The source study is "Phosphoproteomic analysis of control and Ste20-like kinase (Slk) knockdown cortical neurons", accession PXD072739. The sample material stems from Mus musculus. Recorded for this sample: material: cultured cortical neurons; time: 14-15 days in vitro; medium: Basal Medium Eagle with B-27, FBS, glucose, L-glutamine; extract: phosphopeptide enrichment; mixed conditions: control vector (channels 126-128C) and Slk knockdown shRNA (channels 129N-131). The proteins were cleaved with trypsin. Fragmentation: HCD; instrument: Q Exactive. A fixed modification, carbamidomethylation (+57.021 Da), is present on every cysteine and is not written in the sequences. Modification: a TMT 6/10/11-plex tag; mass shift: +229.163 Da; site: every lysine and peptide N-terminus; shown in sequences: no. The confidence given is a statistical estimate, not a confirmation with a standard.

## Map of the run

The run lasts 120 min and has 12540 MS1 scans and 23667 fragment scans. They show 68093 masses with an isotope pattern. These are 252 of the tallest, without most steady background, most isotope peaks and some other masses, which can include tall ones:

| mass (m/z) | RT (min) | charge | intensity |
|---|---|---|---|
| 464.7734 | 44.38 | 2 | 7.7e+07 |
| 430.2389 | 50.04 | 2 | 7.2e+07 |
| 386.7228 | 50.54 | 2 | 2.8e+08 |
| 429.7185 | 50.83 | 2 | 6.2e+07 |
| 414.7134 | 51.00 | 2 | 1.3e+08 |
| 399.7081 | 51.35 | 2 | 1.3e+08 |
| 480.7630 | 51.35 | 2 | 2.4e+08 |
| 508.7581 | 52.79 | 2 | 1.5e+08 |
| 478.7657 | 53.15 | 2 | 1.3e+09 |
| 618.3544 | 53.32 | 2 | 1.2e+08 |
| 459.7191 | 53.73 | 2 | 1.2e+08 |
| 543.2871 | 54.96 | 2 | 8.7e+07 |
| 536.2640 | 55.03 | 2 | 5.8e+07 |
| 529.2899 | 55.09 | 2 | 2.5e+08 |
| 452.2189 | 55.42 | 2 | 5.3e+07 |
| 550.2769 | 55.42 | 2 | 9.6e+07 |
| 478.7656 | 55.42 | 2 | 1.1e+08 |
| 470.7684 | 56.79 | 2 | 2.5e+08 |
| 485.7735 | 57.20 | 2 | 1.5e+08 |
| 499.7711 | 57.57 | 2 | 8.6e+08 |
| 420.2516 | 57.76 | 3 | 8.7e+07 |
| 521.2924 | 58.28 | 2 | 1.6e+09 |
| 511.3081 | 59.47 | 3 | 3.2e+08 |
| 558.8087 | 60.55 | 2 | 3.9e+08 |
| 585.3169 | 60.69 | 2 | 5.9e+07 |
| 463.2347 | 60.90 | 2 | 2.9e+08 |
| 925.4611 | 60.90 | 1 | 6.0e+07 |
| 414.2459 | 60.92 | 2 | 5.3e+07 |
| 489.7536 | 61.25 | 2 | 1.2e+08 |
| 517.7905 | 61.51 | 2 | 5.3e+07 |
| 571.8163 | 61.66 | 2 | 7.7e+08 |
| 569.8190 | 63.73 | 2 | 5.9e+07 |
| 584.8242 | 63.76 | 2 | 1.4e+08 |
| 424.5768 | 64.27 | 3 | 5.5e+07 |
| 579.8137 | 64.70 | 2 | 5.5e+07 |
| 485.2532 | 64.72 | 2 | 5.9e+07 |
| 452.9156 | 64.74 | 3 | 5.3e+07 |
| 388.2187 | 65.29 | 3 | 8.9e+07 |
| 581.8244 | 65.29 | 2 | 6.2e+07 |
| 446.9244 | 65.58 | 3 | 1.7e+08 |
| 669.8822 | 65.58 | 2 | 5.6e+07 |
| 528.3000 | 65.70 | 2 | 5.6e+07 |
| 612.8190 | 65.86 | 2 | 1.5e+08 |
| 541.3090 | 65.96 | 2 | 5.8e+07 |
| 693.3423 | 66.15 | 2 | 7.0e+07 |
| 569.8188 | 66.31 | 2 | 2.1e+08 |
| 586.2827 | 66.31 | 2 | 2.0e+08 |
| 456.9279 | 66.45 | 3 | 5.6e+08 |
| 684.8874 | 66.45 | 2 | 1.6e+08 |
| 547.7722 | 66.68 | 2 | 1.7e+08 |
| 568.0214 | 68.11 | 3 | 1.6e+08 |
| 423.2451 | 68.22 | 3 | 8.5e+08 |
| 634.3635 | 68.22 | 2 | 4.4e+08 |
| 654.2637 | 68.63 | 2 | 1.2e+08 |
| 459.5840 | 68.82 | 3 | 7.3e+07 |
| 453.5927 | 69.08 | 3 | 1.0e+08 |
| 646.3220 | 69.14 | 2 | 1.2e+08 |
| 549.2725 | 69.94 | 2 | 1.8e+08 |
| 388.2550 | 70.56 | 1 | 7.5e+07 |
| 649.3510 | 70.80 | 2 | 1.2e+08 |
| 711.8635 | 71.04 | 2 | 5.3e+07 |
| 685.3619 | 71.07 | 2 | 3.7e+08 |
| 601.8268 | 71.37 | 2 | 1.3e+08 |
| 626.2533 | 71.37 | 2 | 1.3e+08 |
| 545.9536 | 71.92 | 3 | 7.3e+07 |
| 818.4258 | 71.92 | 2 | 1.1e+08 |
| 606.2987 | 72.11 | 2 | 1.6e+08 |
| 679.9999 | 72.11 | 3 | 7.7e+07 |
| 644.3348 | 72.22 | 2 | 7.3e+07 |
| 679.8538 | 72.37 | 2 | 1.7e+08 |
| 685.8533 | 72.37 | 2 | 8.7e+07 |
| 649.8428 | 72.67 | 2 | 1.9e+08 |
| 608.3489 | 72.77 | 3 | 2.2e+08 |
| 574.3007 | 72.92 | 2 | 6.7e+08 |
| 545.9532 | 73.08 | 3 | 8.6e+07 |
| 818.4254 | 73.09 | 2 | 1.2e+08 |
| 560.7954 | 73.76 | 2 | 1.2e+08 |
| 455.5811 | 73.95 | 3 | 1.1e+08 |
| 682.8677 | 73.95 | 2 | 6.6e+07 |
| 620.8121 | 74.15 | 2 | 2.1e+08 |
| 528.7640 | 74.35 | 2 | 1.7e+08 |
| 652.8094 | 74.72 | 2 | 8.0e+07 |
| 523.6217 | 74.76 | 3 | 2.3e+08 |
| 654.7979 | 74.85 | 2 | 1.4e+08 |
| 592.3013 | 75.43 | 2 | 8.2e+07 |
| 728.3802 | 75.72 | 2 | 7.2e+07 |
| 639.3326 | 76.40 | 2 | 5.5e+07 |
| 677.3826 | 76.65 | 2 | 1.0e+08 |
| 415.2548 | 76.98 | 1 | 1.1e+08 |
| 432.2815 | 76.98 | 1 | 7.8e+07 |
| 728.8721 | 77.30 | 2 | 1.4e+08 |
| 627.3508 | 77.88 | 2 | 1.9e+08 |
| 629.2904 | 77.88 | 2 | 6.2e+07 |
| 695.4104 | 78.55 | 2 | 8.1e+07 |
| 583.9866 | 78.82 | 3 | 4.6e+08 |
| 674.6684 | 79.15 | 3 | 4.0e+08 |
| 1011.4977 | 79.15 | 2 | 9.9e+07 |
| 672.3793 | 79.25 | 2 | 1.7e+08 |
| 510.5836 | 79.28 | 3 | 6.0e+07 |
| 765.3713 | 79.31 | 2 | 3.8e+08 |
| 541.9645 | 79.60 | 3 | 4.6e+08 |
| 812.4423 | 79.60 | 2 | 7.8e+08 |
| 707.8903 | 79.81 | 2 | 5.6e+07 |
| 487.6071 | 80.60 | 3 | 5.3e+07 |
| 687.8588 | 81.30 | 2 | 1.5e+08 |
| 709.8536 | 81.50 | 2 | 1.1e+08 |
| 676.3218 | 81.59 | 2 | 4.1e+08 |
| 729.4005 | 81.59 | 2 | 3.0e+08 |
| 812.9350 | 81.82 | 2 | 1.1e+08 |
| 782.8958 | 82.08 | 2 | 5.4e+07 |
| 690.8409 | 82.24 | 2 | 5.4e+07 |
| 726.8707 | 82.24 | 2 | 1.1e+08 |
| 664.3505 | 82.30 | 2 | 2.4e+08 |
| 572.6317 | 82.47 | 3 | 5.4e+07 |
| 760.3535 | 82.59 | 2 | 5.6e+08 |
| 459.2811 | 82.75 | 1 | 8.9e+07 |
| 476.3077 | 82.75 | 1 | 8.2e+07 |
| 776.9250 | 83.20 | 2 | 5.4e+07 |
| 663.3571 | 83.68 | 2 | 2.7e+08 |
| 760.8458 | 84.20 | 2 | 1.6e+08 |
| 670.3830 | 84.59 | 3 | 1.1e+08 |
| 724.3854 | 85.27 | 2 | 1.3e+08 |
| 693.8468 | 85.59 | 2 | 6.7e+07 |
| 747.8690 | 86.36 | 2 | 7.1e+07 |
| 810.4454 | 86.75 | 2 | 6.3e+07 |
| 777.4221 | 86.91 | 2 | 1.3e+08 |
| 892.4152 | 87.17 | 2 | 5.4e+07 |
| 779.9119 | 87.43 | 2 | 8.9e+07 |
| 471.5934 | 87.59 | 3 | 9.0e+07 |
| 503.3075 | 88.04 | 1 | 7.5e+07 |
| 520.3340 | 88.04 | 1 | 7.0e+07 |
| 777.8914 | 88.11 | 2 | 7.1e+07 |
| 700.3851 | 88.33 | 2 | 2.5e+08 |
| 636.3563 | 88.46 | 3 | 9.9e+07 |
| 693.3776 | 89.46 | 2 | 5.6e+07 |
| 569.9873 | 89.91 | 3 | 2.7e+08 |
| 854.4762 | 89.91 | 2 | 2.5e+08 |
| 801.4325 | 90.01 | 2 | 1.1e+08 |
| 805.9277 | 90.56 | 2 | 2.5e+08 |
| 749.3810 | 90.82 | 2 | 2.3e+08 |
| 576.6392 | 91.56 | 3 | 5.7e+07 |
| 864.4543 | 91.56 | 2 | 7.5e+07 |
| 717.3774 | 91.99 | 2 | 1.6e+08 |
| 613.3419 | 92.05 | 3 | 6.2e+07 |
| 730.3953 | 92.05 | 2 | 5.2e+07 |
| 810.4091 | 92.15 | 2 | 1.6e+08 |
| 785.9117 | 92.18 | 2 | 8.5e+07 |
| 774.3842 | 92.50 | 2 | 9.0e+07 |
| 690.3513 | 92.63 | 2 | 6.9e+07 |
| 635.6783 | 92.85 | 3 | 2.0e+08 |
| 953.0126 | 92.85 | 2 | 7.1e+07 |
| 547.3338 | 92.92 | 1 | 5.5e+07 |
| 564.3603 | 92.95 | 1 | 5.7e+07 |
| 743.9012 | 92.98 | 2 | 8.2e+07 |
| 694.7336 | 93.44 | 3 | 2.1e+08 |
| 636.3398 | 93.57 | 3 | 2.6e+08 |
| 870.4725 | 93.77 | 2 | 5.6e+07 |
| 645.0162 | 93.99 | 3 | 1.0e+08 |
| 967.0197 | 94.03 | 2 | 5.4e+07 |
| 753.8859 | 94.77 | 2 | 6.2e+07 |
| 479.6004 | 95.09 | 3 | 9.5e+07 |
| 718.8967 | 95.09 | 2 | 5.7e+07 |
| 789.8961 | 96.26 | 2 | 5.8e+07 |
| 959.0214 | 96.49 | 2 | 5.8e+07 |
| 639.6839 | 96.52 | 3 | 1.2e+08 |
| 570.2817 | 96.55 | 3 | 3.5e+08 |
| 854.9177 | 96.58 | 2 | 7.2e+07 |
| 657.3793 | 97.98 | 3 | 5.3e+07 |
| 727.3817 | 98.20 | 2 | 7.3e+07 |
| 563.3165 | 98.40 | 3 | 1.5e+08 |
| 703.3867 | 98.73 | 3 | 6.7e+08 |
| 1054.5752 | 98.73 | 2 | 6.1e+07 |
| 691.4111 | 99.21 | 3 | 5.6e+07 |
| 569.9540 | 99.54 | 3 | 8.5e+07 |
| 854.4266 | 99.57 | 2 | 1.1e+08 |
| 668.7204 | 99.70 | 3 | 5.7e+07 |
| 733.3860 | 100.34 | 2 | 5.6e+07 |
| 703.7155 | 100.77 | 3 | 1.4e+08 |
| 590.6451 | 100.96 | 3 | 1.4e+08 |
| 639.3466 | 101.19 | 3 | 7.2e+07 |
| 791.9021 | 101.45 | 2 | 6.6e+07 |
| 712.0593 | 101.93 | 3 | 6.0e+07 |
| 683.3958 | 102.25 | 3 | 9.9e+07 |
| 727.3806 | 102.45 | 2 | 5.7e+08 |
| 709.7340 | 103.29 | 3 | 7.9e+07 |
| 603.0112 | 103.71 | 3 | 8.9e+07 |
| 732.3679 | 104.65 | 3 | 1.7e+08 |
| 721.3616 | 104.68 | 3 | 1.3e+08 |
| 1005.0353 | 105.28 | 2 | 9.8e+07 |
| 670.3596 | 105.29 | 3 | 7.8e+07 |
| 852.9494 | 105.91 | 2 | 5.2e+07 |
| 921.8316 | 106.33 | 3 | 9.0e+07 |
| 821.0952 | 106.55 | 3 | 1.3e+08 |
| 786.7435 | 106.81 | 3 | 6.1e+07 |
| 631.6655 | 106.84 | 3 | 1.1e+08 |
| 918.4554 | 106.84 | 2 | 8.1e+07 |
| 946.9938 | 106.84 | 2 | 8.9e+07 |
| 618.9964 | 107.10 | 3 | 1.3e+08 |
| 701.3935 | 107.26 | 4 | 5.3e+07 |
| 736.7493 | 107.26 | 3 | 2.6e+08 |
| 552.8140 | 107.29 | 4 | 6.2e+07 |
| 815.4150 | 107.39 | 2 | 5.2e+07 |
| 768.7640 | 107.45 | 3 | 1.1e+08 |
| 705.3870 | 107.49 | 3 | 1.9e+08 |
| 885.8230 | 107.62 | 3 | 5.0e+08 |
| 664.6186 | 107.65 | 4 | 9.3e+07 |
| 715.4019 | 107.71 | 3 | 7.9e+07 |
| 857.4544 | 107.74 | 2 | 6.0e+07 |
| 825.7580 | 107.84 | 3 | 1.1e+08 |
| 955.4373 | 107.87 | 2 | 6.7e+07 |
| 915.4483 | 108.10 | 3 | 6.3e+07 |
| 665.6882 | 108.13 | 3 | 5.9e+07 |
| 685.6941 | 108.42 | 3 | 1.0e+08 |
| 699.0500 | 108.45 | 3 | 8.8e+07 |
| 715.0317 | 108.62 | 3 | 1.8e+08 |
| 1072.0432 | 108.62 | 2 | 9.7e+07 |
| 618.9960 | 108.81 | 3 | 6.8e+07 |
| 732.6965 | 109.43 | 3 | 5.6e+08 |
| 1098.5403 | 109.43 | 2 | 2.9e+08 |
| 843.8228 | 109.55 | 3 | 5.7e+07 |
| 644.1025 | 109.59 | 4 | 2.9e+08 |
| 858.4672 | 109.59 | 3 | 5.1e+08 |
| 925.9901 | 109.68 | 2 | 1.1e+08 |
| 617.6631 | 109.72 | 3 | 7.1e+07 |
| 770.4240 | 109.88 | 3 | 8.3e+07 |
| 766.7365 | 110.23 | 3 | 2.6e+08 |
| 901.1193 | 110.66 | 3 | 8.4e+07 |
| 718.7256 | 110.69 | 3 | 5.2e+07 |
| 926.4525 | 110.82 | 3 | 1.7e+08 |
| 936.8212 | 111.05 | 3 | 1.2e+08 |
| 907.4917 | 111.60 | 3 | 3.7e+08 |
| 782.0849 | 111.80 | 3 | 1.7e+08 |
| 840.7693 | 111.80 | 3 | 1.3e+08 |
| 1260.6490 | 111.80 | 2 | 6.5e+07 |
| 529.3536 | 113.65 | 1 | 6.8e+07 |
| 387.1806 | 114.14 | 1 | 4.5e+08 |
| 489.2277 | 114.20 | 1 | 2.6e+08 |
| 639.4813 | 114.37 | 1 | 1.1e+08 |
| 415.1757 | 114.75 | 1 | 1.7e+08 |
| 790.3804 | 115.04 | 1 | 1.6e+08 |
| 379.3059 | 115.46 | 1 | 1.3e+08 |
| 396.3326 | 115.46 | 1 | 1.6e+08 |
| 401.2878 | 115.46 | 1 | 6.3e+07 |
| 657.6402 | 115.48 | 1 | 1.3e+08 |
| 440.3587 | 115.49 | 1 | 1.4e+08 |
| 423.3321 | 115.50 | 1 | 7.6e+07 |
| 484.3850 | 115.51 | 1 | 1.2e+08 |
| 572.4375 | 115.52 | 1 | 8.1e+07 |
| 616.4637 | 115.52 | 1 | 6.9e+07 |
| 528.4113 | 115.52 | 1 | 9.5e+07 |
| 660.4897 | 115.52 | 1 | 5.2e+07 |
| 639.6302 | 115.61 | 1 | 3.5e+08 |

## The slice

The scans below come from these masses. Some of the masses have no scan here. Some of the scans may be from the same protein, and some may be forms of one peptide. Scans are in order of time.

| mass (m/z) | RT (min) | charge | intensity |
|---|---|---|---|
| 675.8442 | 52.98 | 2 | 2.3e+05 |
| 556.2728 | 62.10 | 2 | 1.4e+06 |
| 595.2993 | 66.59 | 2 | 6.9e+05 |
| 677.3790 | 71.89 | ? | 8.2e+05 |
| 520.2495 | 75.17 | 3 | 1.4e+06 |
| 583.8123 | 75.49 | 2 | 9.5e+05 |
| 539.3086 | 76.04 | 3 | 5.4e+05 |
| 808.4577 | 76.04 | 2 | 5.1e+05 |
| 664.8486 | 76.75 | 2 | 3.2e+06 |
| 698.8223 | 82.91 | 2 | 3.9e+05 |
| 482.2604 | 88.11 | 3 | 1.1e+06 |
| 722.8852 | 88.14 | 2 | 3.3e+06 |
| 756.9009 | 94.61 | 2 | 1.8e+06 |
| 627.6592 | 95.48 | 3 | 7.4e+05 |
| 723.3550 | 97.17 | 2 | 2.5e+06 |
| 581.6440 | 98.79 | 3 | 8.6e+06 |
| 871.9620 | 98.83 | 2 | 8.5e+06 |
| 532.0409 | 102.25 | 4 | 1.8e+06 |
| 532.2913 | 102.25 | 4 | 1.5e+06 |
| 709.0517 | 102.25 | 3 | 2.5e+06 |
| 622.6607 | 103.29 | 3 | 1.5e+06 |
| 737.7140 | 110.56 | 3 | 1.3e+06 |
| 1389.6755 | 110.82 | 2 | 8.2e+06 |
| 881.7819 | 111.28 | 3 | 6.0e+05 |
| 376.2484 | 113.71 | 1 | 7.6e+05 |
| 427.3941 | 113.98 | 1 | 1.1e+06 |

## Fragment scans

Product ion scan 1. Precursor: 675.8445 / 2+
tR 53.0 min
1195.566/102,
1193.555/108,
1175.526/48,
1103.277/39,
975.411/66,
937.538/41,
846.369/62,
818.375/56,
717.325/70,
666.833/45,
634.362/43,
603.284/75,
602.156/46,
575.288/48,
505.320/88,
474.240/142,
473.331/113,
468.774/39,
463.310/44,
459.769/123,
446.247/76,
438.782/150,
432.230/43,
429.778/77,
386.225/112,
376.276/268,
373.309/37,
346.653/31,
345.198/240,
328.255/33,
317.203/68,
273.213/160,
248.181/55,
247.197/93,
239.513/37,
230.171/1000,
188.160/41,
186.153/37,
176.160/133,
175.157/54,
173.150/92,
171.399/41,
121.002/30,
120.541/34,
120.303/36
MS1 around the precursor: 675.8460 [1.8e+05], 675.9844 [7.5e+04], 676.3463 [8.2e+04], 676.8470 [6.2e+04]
Putative IDs:
- DEQ(+0.98)NEEK (fairly high, 95%)
Peak annotations: whole tag (230.171) | y1 (376.276) | b1 (345.198) | b2 (474.240) | y2 (505.320) | a2 (446.247) | b3 (603.284) | b4 (717.325) | a1 (317.203) | b6 (975.411) | b5 (846.369) | a5 (818.375) | a3 (575.288) | parent-H2O 2+ (666.833) | y3 (634.362)

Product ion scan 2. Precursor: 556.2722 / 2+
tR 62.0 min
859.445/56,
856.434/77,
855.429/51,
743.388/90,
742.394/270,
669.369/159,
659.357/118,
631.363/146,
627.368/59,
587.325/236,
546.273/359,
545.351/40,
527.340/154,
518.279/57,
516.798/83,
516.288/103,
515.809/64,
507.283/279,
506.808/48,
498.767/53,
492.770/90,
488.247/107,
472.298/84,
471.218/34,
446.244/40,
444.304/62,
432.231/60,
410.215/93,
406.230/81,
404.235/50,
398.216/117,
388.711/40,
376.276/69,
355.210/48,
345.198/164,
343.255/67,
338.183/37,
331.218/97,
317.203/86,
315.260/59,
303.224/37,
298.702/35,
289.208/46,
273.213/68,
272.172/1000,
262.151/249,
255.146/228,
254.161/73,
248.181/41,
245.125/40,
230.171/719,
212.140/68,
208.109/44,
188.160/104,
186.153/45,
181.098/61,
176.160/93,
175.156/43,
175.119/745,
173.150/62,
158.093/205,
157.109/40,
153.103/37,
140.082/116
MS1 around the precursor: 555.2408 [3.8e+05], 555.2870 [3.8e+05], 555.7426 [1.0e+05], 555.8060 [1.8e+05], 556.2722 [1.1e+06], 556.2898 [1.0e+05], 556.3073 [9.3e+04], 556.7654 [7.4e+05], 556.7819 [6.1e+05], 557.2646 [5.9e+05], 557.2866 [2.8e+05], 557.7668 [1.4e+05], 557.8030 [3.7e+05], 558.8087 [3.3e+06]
Putative IDs:
- DSGGLT(+79.97)PR (high, 99%)
Peak annotations: y2 (272.172) | y1 (175.119) | whole tag (230.171) | b4 (546.273) | parent-H3PO4 2+ (507.283) | b6-H3PO4 (742.394) | y2-NH3 (255.146) | y1-NH3 (158.093) | b1 (345.198) | y7-H3PO4 (669.369) | a5 (631.363) | b5 (659.357) | a1 (317.203) | y2-H2O (254.161) | b2 (432.231) | a4 (518.279) | a2 (404.235) | y3-H3PO4 (355.210) | y1-H2O (157.109)

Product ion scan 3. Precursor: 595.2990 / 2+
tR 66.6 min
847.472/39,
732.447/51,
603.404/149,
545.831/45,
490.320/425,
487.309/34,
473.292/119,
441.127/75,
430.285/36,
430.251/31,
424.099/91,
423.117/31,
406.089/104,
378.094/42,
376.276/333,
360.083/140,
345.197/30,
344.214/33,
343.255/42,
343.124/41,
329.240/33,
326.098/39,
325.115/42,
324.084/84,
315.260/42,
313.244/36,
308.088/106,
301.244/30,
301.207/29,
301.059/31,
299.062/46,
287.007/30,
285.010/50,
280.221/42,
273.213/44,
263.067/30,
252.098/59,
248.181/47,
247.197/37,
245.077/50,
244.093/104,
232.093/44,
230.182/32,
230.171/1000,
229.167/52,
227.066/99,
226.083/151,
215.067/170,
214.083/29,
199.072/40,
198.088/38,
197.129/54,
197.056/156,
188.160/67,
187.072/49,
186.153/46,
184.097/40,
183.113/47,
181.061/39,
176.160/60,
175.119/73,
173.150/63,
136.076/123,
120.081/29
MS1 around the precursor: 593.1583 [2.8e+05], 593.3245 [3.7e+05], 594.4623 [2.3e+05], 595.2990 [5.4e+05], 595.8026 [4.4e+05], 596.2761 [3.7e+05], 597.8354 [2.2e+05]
Putative IDs: unassigned

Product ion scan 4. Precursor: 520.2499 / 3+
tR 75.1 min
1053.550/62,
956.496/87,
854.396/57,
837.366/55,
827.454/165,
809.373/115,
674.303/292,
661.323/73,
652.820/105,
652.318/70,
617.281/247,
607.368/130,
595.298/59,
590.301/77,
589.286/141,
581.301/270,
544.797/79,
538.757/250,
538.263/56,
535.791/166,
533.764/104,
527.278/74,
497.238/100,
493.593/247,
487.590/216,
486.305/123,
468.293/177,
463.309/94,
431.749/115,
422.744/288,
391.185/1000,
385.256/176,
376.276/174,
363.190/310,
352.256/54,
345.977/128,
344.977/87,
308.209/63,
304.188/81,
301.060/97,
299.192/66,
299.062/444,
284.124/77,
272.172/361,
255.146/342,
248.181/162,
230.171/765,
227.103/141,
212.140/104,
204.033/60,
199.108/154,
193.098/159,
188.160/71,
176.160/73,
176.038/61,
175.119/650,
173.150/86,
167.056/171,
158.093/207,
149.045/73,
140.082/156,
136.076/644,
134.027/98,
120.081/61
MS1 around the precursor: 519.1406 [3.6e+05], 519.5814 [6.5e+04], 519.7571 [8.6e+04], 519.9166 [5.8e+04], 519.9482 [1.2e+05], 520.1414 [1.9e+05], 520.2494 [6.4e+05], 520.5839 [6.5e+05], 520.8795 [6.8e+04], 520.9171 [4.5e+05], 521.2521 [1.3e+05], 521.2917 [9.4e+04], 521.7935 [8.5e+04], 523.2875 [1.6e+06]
Putative IDs: not identified

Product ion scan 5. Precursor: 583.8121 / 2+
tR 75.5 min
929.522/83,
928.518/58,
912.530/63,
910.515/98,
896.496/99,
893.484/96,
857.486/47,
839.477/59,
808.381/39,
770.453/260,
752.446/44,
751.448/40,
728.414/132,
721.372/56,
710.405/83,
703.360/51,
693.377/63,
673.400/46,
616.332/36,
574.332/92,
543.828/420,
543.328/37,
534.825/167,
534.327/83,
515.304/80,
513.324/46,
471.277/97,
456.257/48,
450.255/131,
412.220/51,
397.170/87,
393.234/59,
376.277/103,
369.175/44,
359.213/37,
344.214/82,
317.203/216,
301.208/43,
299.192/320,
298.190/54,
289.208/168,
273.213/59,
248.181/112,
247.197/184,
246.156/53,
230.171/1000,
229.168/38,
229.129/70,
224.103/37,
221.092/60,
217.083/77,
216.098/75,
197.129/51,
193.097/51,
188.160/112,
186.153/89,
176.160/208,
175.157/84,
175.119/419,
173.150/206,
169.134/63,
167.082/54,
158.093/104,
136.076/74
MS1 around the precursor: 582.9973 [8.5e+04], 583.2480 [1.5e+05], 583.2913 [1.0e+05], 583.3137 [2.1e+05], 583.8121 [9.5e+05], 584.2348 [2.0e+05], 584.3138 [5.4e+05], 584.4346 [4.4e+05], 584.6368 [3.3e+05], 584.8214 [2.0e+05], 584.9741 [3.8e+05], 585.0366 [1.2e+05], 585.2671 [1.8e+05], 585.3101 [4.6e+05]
Putative IDs:
- S(+79.97)PVTNIAR (high, 99%)
Peak annotations: whole tag (230.171) | y1 (175.119) | y7 (770.453) | parent-H3PO4 2+ (534.825) | y1-NH3 (158.093) | y5 (574.332) | b1 (397.170) | b5-H3PO4 (710.405) | y2-NH3 (229.129) | y2 (246.156) | internal PVTN (412.220) | y4-NH3 (456.257) | y6 (673.400) | a1 (369.175) | y7-H2O (752.446) | b5 (808.381)

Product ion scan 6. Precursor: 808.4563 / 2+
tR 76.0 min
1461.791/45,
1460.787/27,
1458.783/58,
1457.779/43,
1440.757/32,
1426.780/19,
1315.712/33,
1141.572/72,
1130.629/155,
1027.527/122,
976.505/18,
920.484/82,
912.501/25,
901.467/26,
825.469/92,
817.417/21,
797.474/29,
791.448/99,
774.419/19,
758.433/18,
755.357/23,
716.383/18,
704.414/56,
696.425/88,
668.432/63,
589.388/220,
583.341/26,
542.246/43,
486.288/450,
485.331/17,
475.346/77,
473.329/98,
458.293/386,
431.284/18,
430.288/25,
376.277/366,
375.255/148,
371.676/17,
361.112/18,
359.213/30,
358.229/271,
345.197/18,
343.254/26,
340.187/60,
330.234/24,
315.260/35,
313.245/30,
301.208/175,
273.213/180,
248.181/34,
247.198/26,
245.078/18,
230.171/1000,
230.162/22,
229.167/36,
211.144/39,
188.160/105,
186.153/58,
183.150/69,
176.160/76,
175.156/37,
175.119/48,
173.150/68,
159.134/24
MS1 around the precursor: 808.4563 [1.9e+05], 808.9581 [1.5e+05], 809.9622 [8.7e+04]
Putative IDs:
- AGQPLESDNVK (high, 99%)
Peak annotations: whole tag (230.171) | b3 (486.288) | a3 (458.293) | y1 (376.277) | b2 (358.229) | y3 (589.388) | a1 (273.213) | b1 (301.208) | y8 (1130.629) | b8 (1027.527) | y5 (791.448) | b6 (825.469) | b5 (696.425) | y6 (920.484) | y2 (475.346) | b9 (1141.572) | internal PL-CO (183.150) | a5 (668.432) | internal PLE (340.187) | y4 (704.414) | internal PLESD (542.246) | internal PL (211.144) | y10 (1315.712) | a6 (797.474) | b4 (583.341) | b7 (912.501) | a2 (330.234) | y5-NH3 (774.419)

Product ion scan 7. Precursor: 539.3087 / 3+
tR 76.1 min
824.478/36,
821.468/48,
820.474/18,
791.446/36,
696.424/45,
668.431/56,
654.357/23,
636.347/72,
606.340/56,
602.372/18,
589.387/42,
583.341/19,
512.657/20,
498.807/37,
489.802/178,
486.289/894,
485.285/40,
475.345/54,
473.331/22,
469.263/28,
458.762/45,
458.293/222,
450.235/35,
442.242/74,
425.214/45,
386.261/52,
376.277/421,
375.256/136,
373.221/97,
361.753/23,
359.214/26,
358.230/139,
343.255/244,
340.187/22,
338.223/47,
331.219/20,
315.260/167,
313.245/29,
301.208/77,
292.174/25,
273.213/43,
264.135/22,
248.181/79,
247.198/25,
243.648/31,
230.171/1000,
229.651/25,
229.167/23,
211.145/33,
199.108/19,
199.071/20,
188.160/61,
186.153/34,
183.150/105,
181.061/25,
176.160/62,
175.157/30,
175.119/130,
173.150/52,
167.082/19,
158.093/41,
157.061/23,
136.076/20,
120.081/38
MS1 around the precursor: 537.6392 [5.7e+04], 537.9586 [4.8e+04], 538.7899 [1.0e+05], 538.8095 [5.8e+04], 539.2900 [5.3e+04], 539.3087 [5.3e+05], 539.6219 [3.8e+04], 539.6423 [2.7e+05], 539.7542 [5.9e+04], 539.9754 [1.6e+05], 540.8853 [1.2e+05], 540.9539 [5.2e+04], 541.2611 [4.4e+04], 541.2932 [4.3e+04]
Same neutral mass as scan 6, at another charge and at about the same time. Shared peaks include that scan's b2, b3, b4, b5, y1, y2, y3 and y5.
Putative IDs:
- AGQPLESDNVK (high, 99%)
Peak annotations: whole tag (230.171) | b3 (486.289) | y1 (376.277) | a3 (458.293) | b2 (358.230) | b1 (301.208) | a5 (668.431) | y2 (475.345) | b5 (696.424) | a1 (273.213) | y3 (589.387) | y5 (791.446) | b3-NH3 (469.263) | internal PLE (340.187) | b4 (583.341)

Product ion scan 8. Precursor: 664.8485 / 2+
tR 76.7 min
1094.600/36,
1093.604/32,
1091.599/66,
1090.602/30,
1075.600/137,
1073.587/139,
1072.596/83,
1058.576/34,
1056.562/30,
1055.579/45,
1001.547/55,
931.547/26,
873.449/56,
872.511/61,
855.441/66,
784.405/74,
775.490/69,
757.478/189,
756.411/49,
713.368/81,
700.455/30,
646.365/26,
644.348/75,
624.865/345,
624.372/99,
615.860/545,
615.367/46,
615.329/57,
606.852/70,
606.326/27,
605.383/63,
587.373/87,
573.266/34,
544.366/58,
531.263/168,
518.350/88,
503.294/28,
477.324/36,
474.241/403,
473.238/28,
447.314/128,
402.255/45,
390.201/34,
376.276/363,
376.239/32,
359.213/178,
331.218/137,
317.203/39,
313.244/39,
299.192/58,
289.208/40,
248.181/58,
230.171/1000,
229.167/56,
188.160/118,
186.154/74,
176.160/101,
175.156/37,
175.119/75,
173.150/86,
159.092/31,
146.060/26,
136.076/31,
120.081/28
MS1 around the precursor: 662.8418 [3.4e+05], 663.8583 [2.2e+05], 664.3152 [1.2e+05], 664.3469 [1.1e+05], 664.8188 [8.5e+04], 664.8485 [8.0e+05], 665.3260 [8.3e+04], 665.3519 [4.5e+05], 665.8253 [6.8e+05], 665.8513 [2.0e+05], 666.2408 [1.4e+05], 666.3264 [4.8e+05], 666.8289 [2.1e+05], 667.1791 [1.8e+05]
Putative IDs:
- EDGIS(+79.97)AAK (high, 99%)
Peak annotations: whole tag (230.171) | parent-H3PO4 2+ (615.860) | b2 (474.241) | y1 (376.276) | y6-H3PO4 (757.478) | b1 (359.213) | b3 (531.263) | a1 (331.218) | y2 (447.314) | y3 (518.350) | y4-H3PO4 (587.373) | b5-H3PO4 (713.368) | b4 (644.348) | b6-H3PO4 (784.405) | y7-H3PO4 (872.511) | y5-H3PO4 (700.455)

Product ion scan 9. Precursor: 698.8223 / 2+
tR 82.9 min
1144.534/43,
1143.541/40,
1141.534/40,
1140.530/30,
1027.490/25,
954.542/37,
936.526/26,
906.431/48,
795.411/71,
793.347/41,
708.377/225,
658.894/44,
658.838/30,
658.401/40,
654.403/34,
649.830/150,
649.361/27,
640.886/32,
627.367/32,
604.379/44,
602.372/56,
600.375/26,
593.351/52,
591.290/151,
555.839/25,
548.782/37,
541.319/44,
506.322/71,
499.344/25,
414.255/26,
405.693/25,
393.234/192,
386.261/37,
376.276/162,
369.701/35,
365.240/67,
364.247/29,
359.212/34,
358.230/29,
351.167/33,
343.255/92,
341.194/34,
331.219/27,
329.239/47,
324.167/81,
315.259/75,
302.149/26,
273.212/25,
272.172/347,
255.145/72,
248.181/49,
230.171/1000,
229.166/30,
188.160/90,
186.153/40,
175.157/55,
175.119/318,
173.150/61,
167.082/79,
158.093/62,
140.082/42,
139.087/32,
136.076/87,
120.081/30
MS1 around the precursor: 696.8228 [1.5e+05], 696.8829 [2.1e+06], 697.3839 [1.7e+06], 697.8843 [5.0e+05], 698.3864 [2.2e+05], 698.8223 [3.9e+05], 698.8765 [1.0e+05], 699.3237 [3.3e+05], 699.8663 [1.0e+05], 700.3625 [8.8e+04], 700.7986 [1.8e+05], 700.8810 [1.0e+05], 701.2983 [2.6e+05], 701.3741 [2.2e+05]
Putative IDs:
- YLSDSYS(+79.97)PR (high, 98%)
Peak annotations: whole tag (230.171) | y2 (272.172) | y1 (175.119) | b4 (708.377) | b1 (393.234) | y5-H3PO4 (591.290) | parent-H3PO4 2+ (649.830) | imm Y (136.076) | y2-NH3 (255.145) | b5 (795.411) | b2 (506.322) | a1 (365.240) | y1-NH3 (158.093) | b3 (593.351) | y8-H3PO4 (906.431) | y7-H3PO4 (793.347) | y3-H3PO4 (341.194) | b7-H3PO4 (1027.490)

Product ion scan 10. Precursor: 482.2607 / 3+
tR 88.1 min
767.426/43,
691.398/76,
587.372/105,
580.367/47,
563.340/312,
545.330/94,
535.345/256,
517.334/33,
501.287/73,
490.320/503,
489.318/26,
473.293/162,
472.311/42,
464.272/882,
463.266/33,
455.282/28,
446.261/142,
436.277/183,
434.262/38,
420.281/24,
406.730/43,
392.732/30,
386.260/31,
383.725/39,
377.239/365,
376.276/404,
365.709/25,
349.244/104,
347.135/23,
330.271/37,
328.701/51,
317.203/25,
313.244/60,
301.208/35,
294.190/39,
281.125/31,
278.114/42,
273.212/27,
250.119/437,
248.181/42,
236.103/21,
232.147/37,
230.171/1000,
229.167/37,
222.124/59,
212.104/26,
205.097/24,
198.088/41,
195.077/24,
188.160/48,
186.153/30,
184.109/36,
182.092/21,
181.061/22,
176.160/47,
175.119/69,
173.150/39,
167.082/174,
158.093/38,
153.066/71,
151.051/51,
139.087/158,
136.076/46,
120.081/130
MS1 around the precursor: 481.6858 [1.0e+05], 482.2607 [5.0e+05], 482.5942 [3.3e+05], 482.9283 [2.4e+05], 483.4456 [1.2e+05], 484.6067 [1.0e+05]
Putative IDs:
- FSVQS(+79.97)PNK (high, 99%)
Peak annotations: whole tag (230.171) | b2 (464.272) | y2 (490.320) | y1 (376.276) | b1 (377.239) | b3 (563.340) | a3 (535.345) | a2 (436.277) | y2-NH3 (473.293) | b2-H2O (446.261) | imm F (120.081) | y3 (587.372) | a1 (349.244) | b3-H2O (545.330) | b4 (691.398) | y4-H3PO4 2+ (328.701) | y2-H2O (472.311) | y3 2+ (294.190) | internal PN-CO (184.109) | y5-H3PO4 2+ (392.732) | internal PN (212.104)

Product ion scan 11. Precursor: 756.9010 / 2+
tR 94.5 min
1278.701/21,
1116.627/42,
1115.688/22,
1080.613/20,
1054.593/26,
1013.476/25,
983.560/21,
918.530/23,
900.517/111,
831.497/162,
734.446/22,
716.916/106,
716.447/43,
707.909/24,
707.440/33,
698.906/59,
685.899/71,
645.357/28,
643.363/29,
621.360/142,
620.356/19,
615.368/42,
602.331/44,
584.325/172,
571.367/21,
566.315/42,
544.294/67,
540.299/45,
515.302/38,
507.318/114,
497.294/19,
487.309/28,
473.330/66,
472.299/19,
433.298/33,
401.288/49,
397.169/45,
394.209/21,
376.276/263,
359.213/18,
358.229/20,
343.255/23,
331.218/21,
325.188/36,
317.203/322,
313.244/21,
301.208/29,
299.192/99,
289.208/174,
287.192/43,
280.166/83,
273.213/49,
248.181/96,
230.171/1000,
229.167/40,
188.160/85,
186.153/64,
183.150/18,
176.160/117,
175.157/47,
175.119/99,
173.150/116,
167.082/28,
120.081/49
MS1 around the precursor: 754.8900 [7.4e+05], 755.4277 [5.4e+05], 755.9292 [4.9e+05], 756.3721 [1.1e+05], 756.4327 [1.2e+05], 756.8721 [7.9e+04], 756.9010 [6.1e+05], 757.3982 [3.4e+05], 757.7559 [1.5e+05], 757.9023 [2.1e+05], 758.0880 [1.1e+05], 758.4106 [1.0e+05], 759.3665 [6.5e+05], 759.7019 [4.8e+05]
Putative IDs:
- S(+79.97)PTSPLNMK (low, 55%)
- SPTS(+79.97)PLNMK (low, 45%)
Peak annotations (first sequence): whole tag (230.171) | y1 (376.276) | b4-H3PO4 (584.325) | y5 (831.497) | y3 (621.360) | y2 (507.318) | y6-H2O (900.517) | b1 (397.169) | y8 (1116.627) | internal PLN (325.188) | parent-H3PO4 2+ (707.909) | y6 (918.530) | y4 (734.446) | b3-H3PO4 (497.294) | y4-NH3 2+ (359.213)

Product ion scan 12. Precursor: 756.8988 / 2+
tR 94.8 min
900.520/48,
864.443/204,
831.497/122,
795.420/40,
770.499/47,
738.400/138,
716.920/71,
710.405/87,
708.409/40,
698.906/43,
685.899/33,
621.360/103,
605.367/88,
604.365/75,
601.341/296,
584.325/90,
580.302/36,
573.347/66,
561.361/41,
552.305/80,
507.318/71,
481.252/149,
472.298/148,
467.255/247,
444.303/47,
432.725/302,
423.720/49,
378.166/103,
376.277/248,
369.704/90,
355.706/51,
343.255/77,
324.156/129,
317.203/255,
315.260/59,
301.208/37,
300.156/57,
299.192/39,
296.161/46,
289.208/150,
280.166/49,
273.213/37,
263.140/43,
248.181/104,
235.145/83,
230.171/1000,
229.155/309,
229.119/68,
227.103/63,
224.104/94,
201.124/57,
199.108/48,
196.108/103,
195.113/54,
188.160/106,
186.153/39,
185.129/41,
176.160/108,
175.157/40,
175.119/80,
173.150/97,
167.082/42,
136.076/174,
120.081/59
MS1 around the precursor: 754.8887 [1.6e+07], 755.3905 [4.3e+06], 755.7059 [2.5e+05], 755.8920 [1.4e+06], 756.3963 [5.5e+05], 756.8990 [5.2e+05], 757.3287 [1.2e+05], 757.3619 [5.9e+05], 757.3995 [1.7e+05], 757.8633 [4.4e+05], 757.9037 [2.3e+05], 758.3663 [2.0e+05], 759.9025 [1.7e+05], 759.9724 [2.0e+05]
Putative IDs:
- SPTS(+79.97)PLNMK (high, 98%)
Peak annotations: whole tag (230.171) | b1 (317.203) | y1 (376.277) | a1 (289.208) | y5 (831.497) | y3 (621.360) | b4-H3PO4 (584.325) | y2 (507.318) | y6-H3PO4 (900.520)

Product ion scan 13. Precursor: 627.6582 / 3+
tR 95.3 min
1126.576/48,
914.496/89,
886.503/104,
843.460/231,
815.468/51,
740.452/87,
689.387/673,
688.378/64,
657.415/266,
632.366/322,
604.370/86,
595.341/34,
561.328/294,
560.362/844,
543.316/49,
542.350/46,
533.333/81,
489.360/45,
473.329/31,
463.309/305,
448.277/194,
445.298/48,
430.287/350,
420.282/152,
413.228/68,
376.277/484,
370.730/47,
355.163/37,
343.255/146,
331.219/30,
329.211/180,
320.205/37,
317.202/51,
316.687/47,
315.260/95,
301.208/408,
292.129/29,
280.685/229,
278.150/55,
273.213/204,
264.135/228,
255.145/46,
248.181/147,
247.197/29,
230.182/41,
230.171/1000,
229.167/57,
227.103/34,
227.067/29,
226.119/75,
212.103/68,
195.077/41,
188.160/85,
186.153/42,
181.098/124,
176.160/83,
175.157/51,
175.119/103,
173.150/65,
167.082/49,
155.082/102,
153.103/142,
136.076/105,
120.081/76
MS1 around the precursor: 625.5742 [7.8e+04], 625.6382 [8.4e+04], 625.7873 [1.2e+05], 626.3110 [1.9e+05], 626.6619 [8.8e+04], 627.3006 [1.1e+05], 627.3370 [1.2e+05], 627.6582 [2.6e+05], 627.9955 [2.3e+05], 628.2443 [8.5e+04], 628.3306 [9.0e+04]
Putative IDs:
- LSMAGPGAET(+79.97)PPSK (high, 99%)
Peak annotations: whole tag (230.171) | y3 (560.362) | b5 (689.387) | y1 (376.277) | b2 (430.287) | b4 (632.366) | y2 (463.309) | b3 (561.328) | y4 (657.415) | b7 (843.460) | y3 2+ (280.685) | y4 2+ (329.211) | b1 (343.255) | a8 (886.503) | internal GP (155.082) | a1 (315.260) | b8 (914.496) | y5-H3PO4 (740.452) | a4 (604.370) | a3 (533.333) | internal AGP (226.119) | internal GPG (212.103) | a7 (815.468) | b3-H2O (543.316) | b10-H3PO4 (1126.576) | y2-H2O (445.298) | y5-H3PO4 2+ (370.730) | y3-H2O (542.350) | y4-H2O 2+ (320.205) | internal PGAE (355.163)

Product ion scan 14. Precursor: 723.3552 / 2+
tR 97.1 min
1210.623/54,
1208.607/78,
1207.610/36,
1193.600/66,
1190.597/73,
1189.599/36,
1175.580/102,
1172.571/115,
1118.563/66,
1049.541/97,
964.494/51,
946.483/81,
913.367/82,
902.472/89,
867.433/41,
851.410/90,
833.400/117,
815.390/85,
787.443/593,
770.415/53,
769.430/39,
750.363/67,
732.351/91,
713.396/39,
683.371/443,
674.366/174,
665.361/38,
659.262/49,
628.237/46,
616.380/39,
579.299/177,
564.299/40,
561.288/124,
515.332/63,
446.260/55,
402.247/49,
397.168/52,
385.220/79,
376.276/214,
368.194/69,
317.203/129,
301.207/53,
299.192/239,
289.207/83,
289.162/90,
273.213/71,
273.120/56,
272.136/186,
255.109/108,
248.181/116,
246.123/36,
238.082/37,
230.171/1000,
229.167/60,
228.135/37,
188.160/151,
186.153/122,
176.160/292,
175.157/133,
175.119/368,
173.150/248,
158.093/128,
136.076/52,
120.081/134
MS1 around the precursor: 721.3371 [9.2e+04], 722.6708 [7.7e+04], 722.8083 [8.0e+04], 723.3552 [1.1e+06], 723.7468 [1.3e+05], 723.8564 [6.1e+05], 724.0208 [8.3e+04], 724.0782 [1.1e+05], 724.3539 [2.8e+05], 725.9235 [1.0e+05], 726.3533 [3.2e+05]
Putative IDs:
- S(+79.97)FDGNTLLNR (high, 99%)
Peak annotations: whole tag (230.171) | y7 (787.443) | y1 (175.119) | y2-NH3 (272.136) | parent-H3PO4 2+ (674.366) | imm F (120.081) | y1-NH3 (158.093) | b3-H3PO4 (561.288) | b6-H3PO4 (833.400) | internal GNT-H2O (255.109) | y9 (1049.541) | b5-H3PO4 (732.351) | y2 (289.162) | y8 (902.472) | b6-H2O (913.367) | b7-H3PO4 (946.483) | y3-NH3 (385.220) | y4 (515.332) | internal GNT (273.120) | b2-H3PO4 (446.260) | y7-NH3 (770.415) | b1 (397.168) | b3 (659.262) | y3 (402.247) | y7-H2O (769.430) | y6-NH3 (713.396) | y5 (616.380)

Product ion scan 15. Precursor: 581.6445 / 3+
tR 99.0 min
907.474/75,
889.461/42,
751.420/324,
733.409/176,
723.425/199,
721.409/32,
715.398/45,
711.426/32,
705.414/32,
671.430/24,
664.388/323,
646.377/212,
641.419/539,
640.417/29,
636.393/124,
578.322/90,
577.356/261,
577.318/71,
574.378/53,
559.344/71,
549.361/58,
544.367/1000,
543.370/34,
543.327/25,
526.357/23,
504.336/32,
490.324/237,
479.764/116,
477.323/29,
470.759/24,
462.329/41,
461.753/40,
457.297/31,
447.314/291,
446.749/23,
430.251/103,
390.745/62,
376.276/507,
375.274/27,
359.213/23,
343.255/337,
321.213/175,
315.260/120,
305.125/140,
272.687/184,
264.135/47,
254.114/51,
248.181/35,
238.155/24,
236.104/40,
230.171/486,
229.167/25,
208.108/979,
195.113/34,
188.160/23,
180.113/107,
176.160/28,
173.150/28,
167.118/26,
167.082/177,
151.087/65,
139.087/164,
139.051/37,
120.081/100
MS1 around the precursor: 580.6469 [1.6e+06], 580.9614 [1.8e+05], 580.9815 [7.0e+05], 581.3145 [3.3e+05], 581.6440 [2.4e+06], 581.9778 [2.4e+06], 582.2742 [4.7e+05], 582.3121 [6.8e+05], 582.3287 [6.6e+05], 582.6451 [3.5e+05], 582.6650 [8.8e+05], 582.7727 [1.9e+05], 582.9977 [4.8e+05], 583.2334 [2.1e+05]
Putative IDs:
- LFSSSSS(+79.97)PPPAK (fairly high, 90%)
- LFSSSS(+79.97)SPPPAK (very low, 10%)
Peak annotations (first sequence): y3 (544.367) | y4 (641.419) | y1 (376.276) | whole tag (230.171) | b1 (343.255) | b5 (751.420) | b4 (664.388) | y2 (447.314) | b3 (577.356) | b2 (490.324) | b4-H2O (646.377) | a5 (723.425) | y3 2+ (272.687) | b5-H2O (733.409) | y4 2+ (321.213) | a4 (636.393) | a1 (315.260) | imm F (120.081) | b7-H3PO4 (907.474) | b3-H2O (559.344) | a3 (549.361) | a2 (462.329) | internal PP (195.113) | internal PP-CO (167.118) | y3-H2O (526.357)

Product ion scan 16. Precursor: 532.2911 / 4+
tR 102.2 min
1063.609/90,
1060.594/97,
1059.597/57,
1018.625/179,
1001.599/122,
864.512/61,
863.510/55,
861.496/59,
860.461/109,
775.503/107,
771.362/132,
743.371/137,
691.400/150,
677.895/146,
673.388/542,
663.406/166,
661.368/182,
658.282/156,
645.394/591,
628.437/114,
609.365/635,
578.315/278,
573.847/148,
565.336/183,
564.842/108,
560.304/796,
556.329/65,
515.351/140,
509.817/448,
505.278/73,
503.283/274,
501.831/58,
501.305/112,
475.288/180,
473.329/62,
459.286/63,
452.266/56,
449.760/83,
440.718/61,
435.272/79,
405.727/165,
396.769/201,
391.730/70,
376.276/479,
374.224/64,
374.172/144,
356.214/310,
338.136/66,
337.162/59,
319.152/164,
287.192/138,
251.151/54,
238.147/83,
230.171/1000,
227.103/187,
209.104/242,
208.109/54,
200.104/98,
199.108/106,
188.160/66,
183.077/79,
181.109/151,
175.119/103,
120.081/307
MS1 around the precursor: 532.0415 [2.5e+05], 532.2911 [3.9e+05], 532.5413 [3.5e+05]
Putative IDs:
- GS(+79.97)FGLHAQPEFLRK isolated at M+1 (high, 99%)
Peak annotations: whole tag (230.171) | b4-H3PO4 (560.304) | y8 2+ (609.365) | b5-H3PO4 (673.388) | y1 (376.276) | y6 2+ (509.817) | b2-H3PO4 (356.214) | imm F (120.081) | b3-H3PO4 (503.283) | internal HA (209.104) | y4 2+ (396.769) | internal PE (227.103) | y7-NH3 2+ (565.336) | y6 (1018.625) | b6-H3PO4 2+ (405.727) | b4 (658.282) | internal HA-CO (181.109) | y7 2+ (573.847) | y9 2+ (677.895) | internal PEF (374.172) | y2-NH3 (515.351) | b1 (287.192) | a5 (743.371) | b5 (771.362) | y6-NH3 (1001.599) | y3-NH3 (628.437) | y6-NH3 2+ (501.305) | y7-H2O 2+ (564.842) | y4-NH3 (775.503) | internal PE-CO (199.108) | internal AQ (200.104) | b8-H3PO4 2+ (505.278) | internal HAQ (337.162) | y9 3+ (452.266) | internal LH (251.151)

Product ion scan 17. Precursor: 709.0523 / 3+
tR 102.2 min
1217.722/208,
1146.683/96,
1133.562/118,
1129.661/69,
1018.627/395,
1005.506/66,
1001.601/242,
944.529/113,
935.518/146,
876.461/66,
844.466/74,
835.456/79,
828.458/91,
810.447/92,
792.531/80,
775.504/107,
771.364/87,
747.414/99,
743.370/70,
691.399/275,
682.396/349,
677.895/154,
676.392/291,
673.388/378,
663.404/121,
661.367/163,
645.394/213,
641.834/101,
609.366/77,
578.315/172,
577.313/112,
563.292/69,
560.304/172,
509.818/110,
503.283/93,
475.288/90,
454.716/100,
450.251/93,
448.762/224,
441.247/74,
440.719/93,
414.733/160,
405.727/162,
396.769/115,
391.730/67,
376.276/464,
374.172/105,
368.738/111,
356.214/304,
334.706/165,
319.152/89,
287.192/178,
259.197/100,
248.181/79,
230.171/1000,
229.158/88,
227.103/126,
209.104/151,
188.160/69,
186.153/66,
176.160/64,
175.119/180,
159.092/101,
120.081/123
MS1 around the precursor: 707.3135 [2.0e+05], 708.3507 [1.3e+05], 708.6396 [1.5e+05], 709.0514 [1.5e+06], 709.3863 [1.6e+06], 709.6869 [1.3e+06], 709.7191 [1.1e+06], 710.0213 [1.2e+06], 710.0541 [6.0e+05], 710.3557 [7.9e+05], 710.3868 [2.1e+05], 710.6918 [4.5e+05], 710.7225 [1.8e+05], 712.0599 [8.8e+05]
Putative IDs:
- GS(+79.97)FGLHAQPEFLRK (high, 99%)
Peak annotations: whole tag (230.171) | y1 (376.276) | y6 (1018.627) | b5-H3PO4 (673.388) | b2-H3PO4 (356.214) | parent-H3PO4 3+ (676.392) | y6-NH3 (1001.601) | y8 (1217.722) | b1 (287.192) | b4-H3PO4 (560.304) | b6-H3PO4 2+ (405.727) | y9 2+ (677.895) | internal HA (209.104) | internal PE (227.103) | imm F (120.081) | y4 2+ (396.769) | y6 2+ (509.818) | y4-NH3 (775.504) | internal PEF (374.172) | a1 (259.197) | b6 2+ (454.716) | y7 (1146.683) | b3-H3PO4 (503.283) | b6-H3PO4 (810.447) | b5 (771.364) | y4 (792.531) | y8 2+ (609.366) | b7-H3PO4 2+ (441.247) | a5 (743.370) | y7-NH3 (1129.661)

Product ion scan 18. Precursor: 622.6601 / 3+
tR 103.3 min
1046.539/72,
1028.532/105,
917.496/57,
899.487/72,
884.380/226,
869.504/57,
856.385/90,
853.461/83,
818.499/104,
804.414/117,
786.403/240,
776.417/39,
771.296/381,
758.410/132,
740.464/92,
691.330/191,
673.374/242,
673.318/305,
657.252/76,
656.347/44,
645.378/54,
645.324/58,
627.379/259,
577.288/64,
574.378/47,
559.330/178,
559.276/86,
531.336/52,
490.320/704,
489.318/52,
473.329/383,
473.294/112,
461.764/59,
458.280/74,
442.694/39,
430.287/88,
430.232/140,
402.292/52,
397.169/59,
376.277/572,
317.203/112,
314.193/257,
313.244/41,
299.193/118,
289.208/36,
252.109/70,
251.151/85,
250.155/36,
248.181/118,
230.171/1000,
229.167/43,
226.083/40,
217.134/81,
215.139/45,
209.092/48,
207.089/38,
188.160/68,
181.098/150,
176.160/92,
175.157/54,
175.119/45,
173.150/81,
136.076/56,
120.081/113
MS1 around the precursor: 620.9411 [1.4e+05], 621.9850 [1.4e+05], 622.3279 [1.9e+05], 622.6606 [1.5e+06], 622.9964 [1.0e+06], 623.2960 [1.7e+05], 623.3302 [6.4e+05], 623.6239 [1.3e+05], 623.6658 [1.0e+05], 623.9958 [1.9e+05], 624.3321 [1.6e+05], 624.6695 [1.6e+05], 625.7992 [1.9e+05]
Putative IDs:
- S(+79.97)MENLIELHNK (high, 99%)
Peak annotations: whole tag (230.171) | y2 (490.320) | y1 (376.277) | b4 (771.296) | b4-H3PO4 (673.318) | y3 (627.379) | y3 2+ (314.193) | b5-H3PO4 (786.403) | b5 (884.380) | b2-H3PO4 (430.232) | y2-NH3 (473.294) | b7-H3PO4 (1028.532) | y4 (740.464) | a5 (856.385) | b3-H3PO4 (559.276) | internal LH (251.151) | b3 (657.252) | b6-H3PO4 (899.487) | internal HN (252.109) | b1 (397.169) | y5 (869.504)

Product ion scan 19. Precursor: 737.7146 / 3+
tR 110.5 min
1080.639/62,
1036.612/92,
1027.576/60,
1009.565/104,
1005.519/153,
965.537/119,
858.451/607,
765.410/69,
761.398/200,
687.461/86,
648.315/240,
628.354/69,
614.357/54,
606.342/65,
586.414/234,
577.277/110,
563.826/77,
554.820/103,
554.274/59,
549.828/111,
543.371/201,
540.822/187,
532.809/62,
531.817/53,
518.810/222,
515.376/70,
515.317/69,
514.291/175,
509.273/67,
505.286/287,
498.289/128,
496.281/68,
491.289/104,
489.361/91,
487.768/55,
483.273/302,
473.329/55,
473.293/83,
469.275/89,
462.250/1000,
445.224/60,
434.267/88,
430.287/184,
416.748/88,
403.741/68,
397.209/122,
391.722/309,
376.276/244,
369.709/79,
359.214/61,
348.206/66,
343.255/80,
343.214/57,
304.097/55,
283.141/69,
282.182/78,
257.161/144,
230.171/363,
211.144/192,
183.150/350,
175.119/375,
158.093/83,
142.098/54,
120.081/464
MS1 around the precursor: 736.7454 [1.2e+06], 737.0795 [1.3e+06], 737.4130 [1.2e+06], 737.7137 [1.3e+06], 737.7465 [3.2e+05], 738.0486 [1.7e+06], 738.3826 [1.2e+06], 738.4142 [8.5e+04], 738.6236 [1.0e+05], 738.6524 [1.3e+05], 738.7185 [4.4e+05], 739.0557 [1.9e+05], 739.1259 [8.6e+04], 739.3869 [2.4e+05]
Putative IDs:
- ERPT(+79.97)SLNVFPLADGMVR (medium, 80%)
- ERPTS(+79.97)LNVFPLADGMVR (very low, 15%)
Peak annotations (first sequence): y4 (462.250) | y8 (858.451) | imm F (120.081) | y1 (175.119) | whole tag (230.171) | internal PL-CO (183.150) | b5-H3PO4 2+ (391.722) | b7-H3PO4 2+ (505.286) | y6 (648.315) | y7 (761.398) | internal PL (211.144) | y9 (1005.519) | y2-NH3 (257.161) | b2-NH3 (498.289) | internal PLAD (397.209) | y5 (577.277) | b7-H3PO4 (1009.565) | b8-H3PO4 2+ (554.820) | y1-NH3 (158.093) | internal PLA (282.182) | b9-H3PO4 2+ (628.354) | b2 (515.317) | b4-H3PO4 2+ (348.206) | b1 (359.214) | y4-NH3 (445.224) | b7 2+ (554.274) | internal DGM (304.097)

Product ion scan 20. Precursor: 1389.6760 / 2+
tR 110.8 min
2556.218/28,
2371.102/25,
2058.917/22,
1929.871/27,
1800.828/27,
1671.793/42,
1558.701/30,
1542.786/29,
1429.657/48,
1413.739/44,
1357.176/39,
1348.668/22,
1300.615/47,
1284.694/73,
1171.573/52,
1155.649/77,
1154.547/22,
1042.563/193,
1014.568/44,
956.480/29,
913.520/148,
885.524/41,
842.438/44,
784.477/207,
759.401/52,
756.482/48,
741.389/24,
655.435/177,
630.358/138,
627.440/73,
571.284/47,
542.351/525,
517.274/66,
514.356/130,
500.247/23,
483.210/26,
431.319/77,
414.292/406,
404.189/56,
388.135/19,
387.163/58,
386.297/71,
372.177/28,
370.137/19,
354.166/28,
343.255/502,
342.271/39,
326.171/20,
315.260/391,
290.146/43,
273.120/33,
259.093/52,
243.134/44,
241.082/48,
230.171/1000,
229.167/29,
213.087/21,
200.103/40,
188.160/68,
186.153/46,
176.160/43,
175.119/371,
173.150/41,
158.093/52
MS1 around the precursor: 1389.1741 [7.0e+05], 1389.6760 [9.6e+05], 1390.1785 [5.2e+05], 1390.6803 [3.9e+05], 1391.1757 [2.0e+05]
Putative IDs:
- IAQLEEELEEEQSNM(+15.99)ELLNDR isolated at M+1 (fairly high, 95%)
Peak annotations: whole tag (230.171) | b3 (542.351) | b1 (343.255) | b2 (414.292) | a1 (315.260) | y1 (175.119) | b5 (784.477) | b7 (1042.563) | b4 (655.435) | b6 (913.520) | y5 (630.358) | a3 (514.356) | b8 (1155.649) | a4 (627.440) | b9 (1284.694) | a2 (386.297) | y4 (517.274) | y3-NH3 (387.163) | y3 (404.189) | internal EE (259.093) | y10-CH4SO (1171.573) | y6 (759.401) | y1-NH3 (158.093) | internal EE-H2O (241.082) | y12-CH4SO (1429.657) | a5 (756.482) | y11-CH4SO (1300.615) | b10 (1413.739) | internal LE (243.134) | a7 (1014.568) | y7-CH4SO (842.438) | y2 (290.146) | y14-CH4SO (1671.793) | a6 (885.524) | internal AQ (200.103) | parent-CH4SO 2+ (1357.176) | y2-NH3 (273.120) | y13-CH4SO (1558.701) | b11 (1542.786) | y8-CH4SO (956.480) | internal LEE (372.177) | internal LEE-H2O (354.166) | y16-CH4SO (1929.871) | y15-CH4SO (1800.828) | y20-CH4SO (2371.102) | y6-H2O (741.389) | y4-NH3 (500.247) | y17-CH4SO (2058.917) | internal EEE (388.135)

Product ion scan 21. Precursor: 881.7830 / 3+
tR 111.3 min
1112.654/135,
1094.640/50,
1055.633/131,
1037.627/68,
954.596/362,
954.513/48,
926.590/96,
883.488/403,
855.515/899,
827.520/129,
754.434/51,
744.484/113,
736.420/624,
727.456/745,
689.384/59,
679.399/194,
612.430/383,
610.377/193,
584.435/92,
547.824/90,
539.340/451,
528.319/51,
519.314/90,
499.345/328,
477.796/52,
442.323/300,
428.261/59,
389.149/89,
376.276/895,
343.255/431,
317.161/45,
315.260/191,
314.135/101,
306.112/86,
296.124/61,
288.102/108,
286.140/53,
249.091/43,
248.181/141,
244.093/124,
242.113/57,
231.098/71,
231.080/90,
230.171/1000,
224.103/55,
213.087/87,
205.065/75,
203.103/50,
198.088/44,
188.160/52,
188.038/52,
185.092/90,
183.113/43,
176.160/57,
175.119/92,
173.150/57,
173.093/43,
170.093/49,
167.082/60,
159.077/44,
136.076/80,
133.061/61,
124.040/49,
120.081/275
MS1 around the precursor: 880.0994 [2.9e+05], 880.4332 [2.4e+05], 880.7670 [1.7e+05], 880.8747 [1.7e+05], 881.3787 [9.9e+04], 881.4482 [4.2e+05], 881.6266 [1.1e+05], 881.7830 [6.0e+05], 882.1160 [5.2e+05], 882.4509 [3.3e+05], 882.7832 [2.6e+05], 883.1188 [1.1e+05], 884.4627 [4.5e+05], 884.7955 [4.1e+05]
Putative IDs:
- IVGLDQVTGM(+15.99)TETAFGS(+79.97)AYK isolated at M+1 (high, 99%)
Peak annotations: whole tag (230.171) | b6 (855.515) | y1 (376.276) | b5 (727.456) | y5-H3PO4 (736.420) | y2 (539.340) | b1 (343.255) | y6-H3PO4 (883.488) | b4 (612.430) | b3 (499.345) | b2 (442.323) | imm F (120.081) | y4-H3PO4 (679.399) | y3 (610.377) | a1 (315.260) | b9 (1112.654) | b8 (1055.633) | a6 (827.520) | internal DQ (244.093) | internal TGM(+15.99)-H2O (288.102) | a4 (584.435) | internal M(+15.99)T-H2O (231.080) | internal TE-H2O (213.087) | internal TGM(+15.99) (306.112) | imm Y (136.076) | internal GM(+15.99) (205.065) | internal TE (231.098) | b8-H2O (1037.627) | internal GLD (286.140) | b9-H2O (1094.640) | internal TE-CO (203.103) | internal TG (159.077) | internal TA (173.093) | internal M(+15.99)T (249.091)

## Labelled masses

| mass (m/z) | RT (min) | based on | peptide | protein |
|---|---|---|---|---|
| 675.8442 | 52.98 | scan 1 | DEQ(+0.98)NEEK | Myh10 (or a close relative) |
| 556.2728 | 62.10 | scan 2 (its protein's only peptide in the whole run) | DSGGLT(+79.97)PR | Kdm4a (rests on one peptide) |
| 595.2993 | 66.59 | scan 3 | unassigned | - |
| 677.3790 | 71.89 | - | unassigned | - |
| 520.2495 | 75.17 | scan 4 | unassigned | - |
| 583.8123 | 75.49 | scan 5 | S(+79.97)PVTNIAR | Ap2m1 |
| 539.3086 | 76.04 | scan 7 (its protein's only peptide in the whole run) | AGQPLESDNVK | Tbc1d24 (rests on one peptide) |
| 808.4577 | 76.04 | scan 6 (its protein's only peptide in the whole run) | AGQPLESDNVK | Tbc1d24 (rests on one peptide) |
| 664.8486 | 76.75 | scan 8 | EDGIS(+79.97)AAK | Gnao1 |
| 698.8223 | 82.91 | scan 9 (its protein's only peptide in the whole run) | YLSDSYS(+79.97)PR | Cog7 (rests on one peptide) |
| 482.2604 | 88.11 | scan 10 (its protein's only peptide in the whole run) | FSVQS(+79.97)PNK | Wdr17 (rests on one peptide) |
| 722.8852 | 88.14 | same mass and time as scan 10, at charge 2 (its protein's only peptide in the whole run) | FSVQS(+79.97)PNK | Wdr17 (rests on one peptide) |
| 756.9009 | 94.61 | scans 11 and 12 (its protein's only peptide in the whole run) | SPTS(+79.97)PLNMK | Smarca1 (rests on one peptide) |
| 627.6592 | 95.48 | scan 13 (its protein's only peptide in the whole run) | LSMAGPGAET(+79.97)PPSK | Nyap1 (rests on one peptide) |
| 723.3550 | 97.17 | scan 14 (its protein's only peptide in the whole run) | S(+79.97)FDGNTLLNR | Ptpn12 (rests on one peptide) |
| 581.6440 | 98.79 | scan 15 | LFSSSSS(+79.97)PPPAK (site uncertain) | Mapk8ip3 |
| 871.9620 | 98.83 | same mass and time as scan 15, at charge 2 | LFSSSSS(+79.97)PPPAK (site uncertain) | Mapk8ip3 |
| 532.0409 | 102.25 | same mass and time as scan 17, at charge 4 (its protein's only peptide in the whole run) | GS(+79.97)FGLHAQPEFLRK | Pitpnm3 (rests on one peptide) |
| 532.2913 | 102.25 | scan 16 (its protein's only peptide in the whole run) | GS(+79.97)FGLHAQPEFLRK isolated at M+1 | Pitpnm3 (rests on one peptide) |
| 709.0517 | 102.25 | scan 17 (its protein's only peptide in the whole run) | GS(+79.97)FGLHAQPEFLRK | Pitpnm3 (rests on one peptide) |
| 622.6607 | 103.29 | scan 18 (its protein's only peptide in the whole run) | S(+79.97)MENLIELHNK | Tulp3 (rests on one peptide) |
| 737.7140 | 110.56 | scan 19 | ERPT(+79.97)SLNVFPLADGMVR (site uncertain) | Mapk8ip3 |
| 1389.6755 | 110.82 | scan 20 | IAQLEEELEEEQSNM(+15.99)ELLNDR isolated at M+1 | Myh10 |
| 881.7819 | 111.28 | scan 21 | IVGLDQVTGM(+15.99)TETAFGS(+79.97)AYK isolated at M+1 | Myh10 |
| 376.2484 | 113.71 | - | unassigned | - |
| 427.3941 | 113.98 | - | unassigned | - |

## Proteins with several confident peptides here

- Scans 1, 20 and 21: 3 peptides of Myosin-10 (Myh10, Q61879). These scans cover residues 625-644, 1584-1590 and 1738-1758 of its 1976 residues. 1 of the peptides could also come from a close relative.
- Scans 15 and 19: 2 peptides of C-Jun-amino-terminal kinase-interacting protein 3 (Mapk8ip3, Q9ESN9). These scans cover residues 204-220 and 580-591 of its 1337 residues.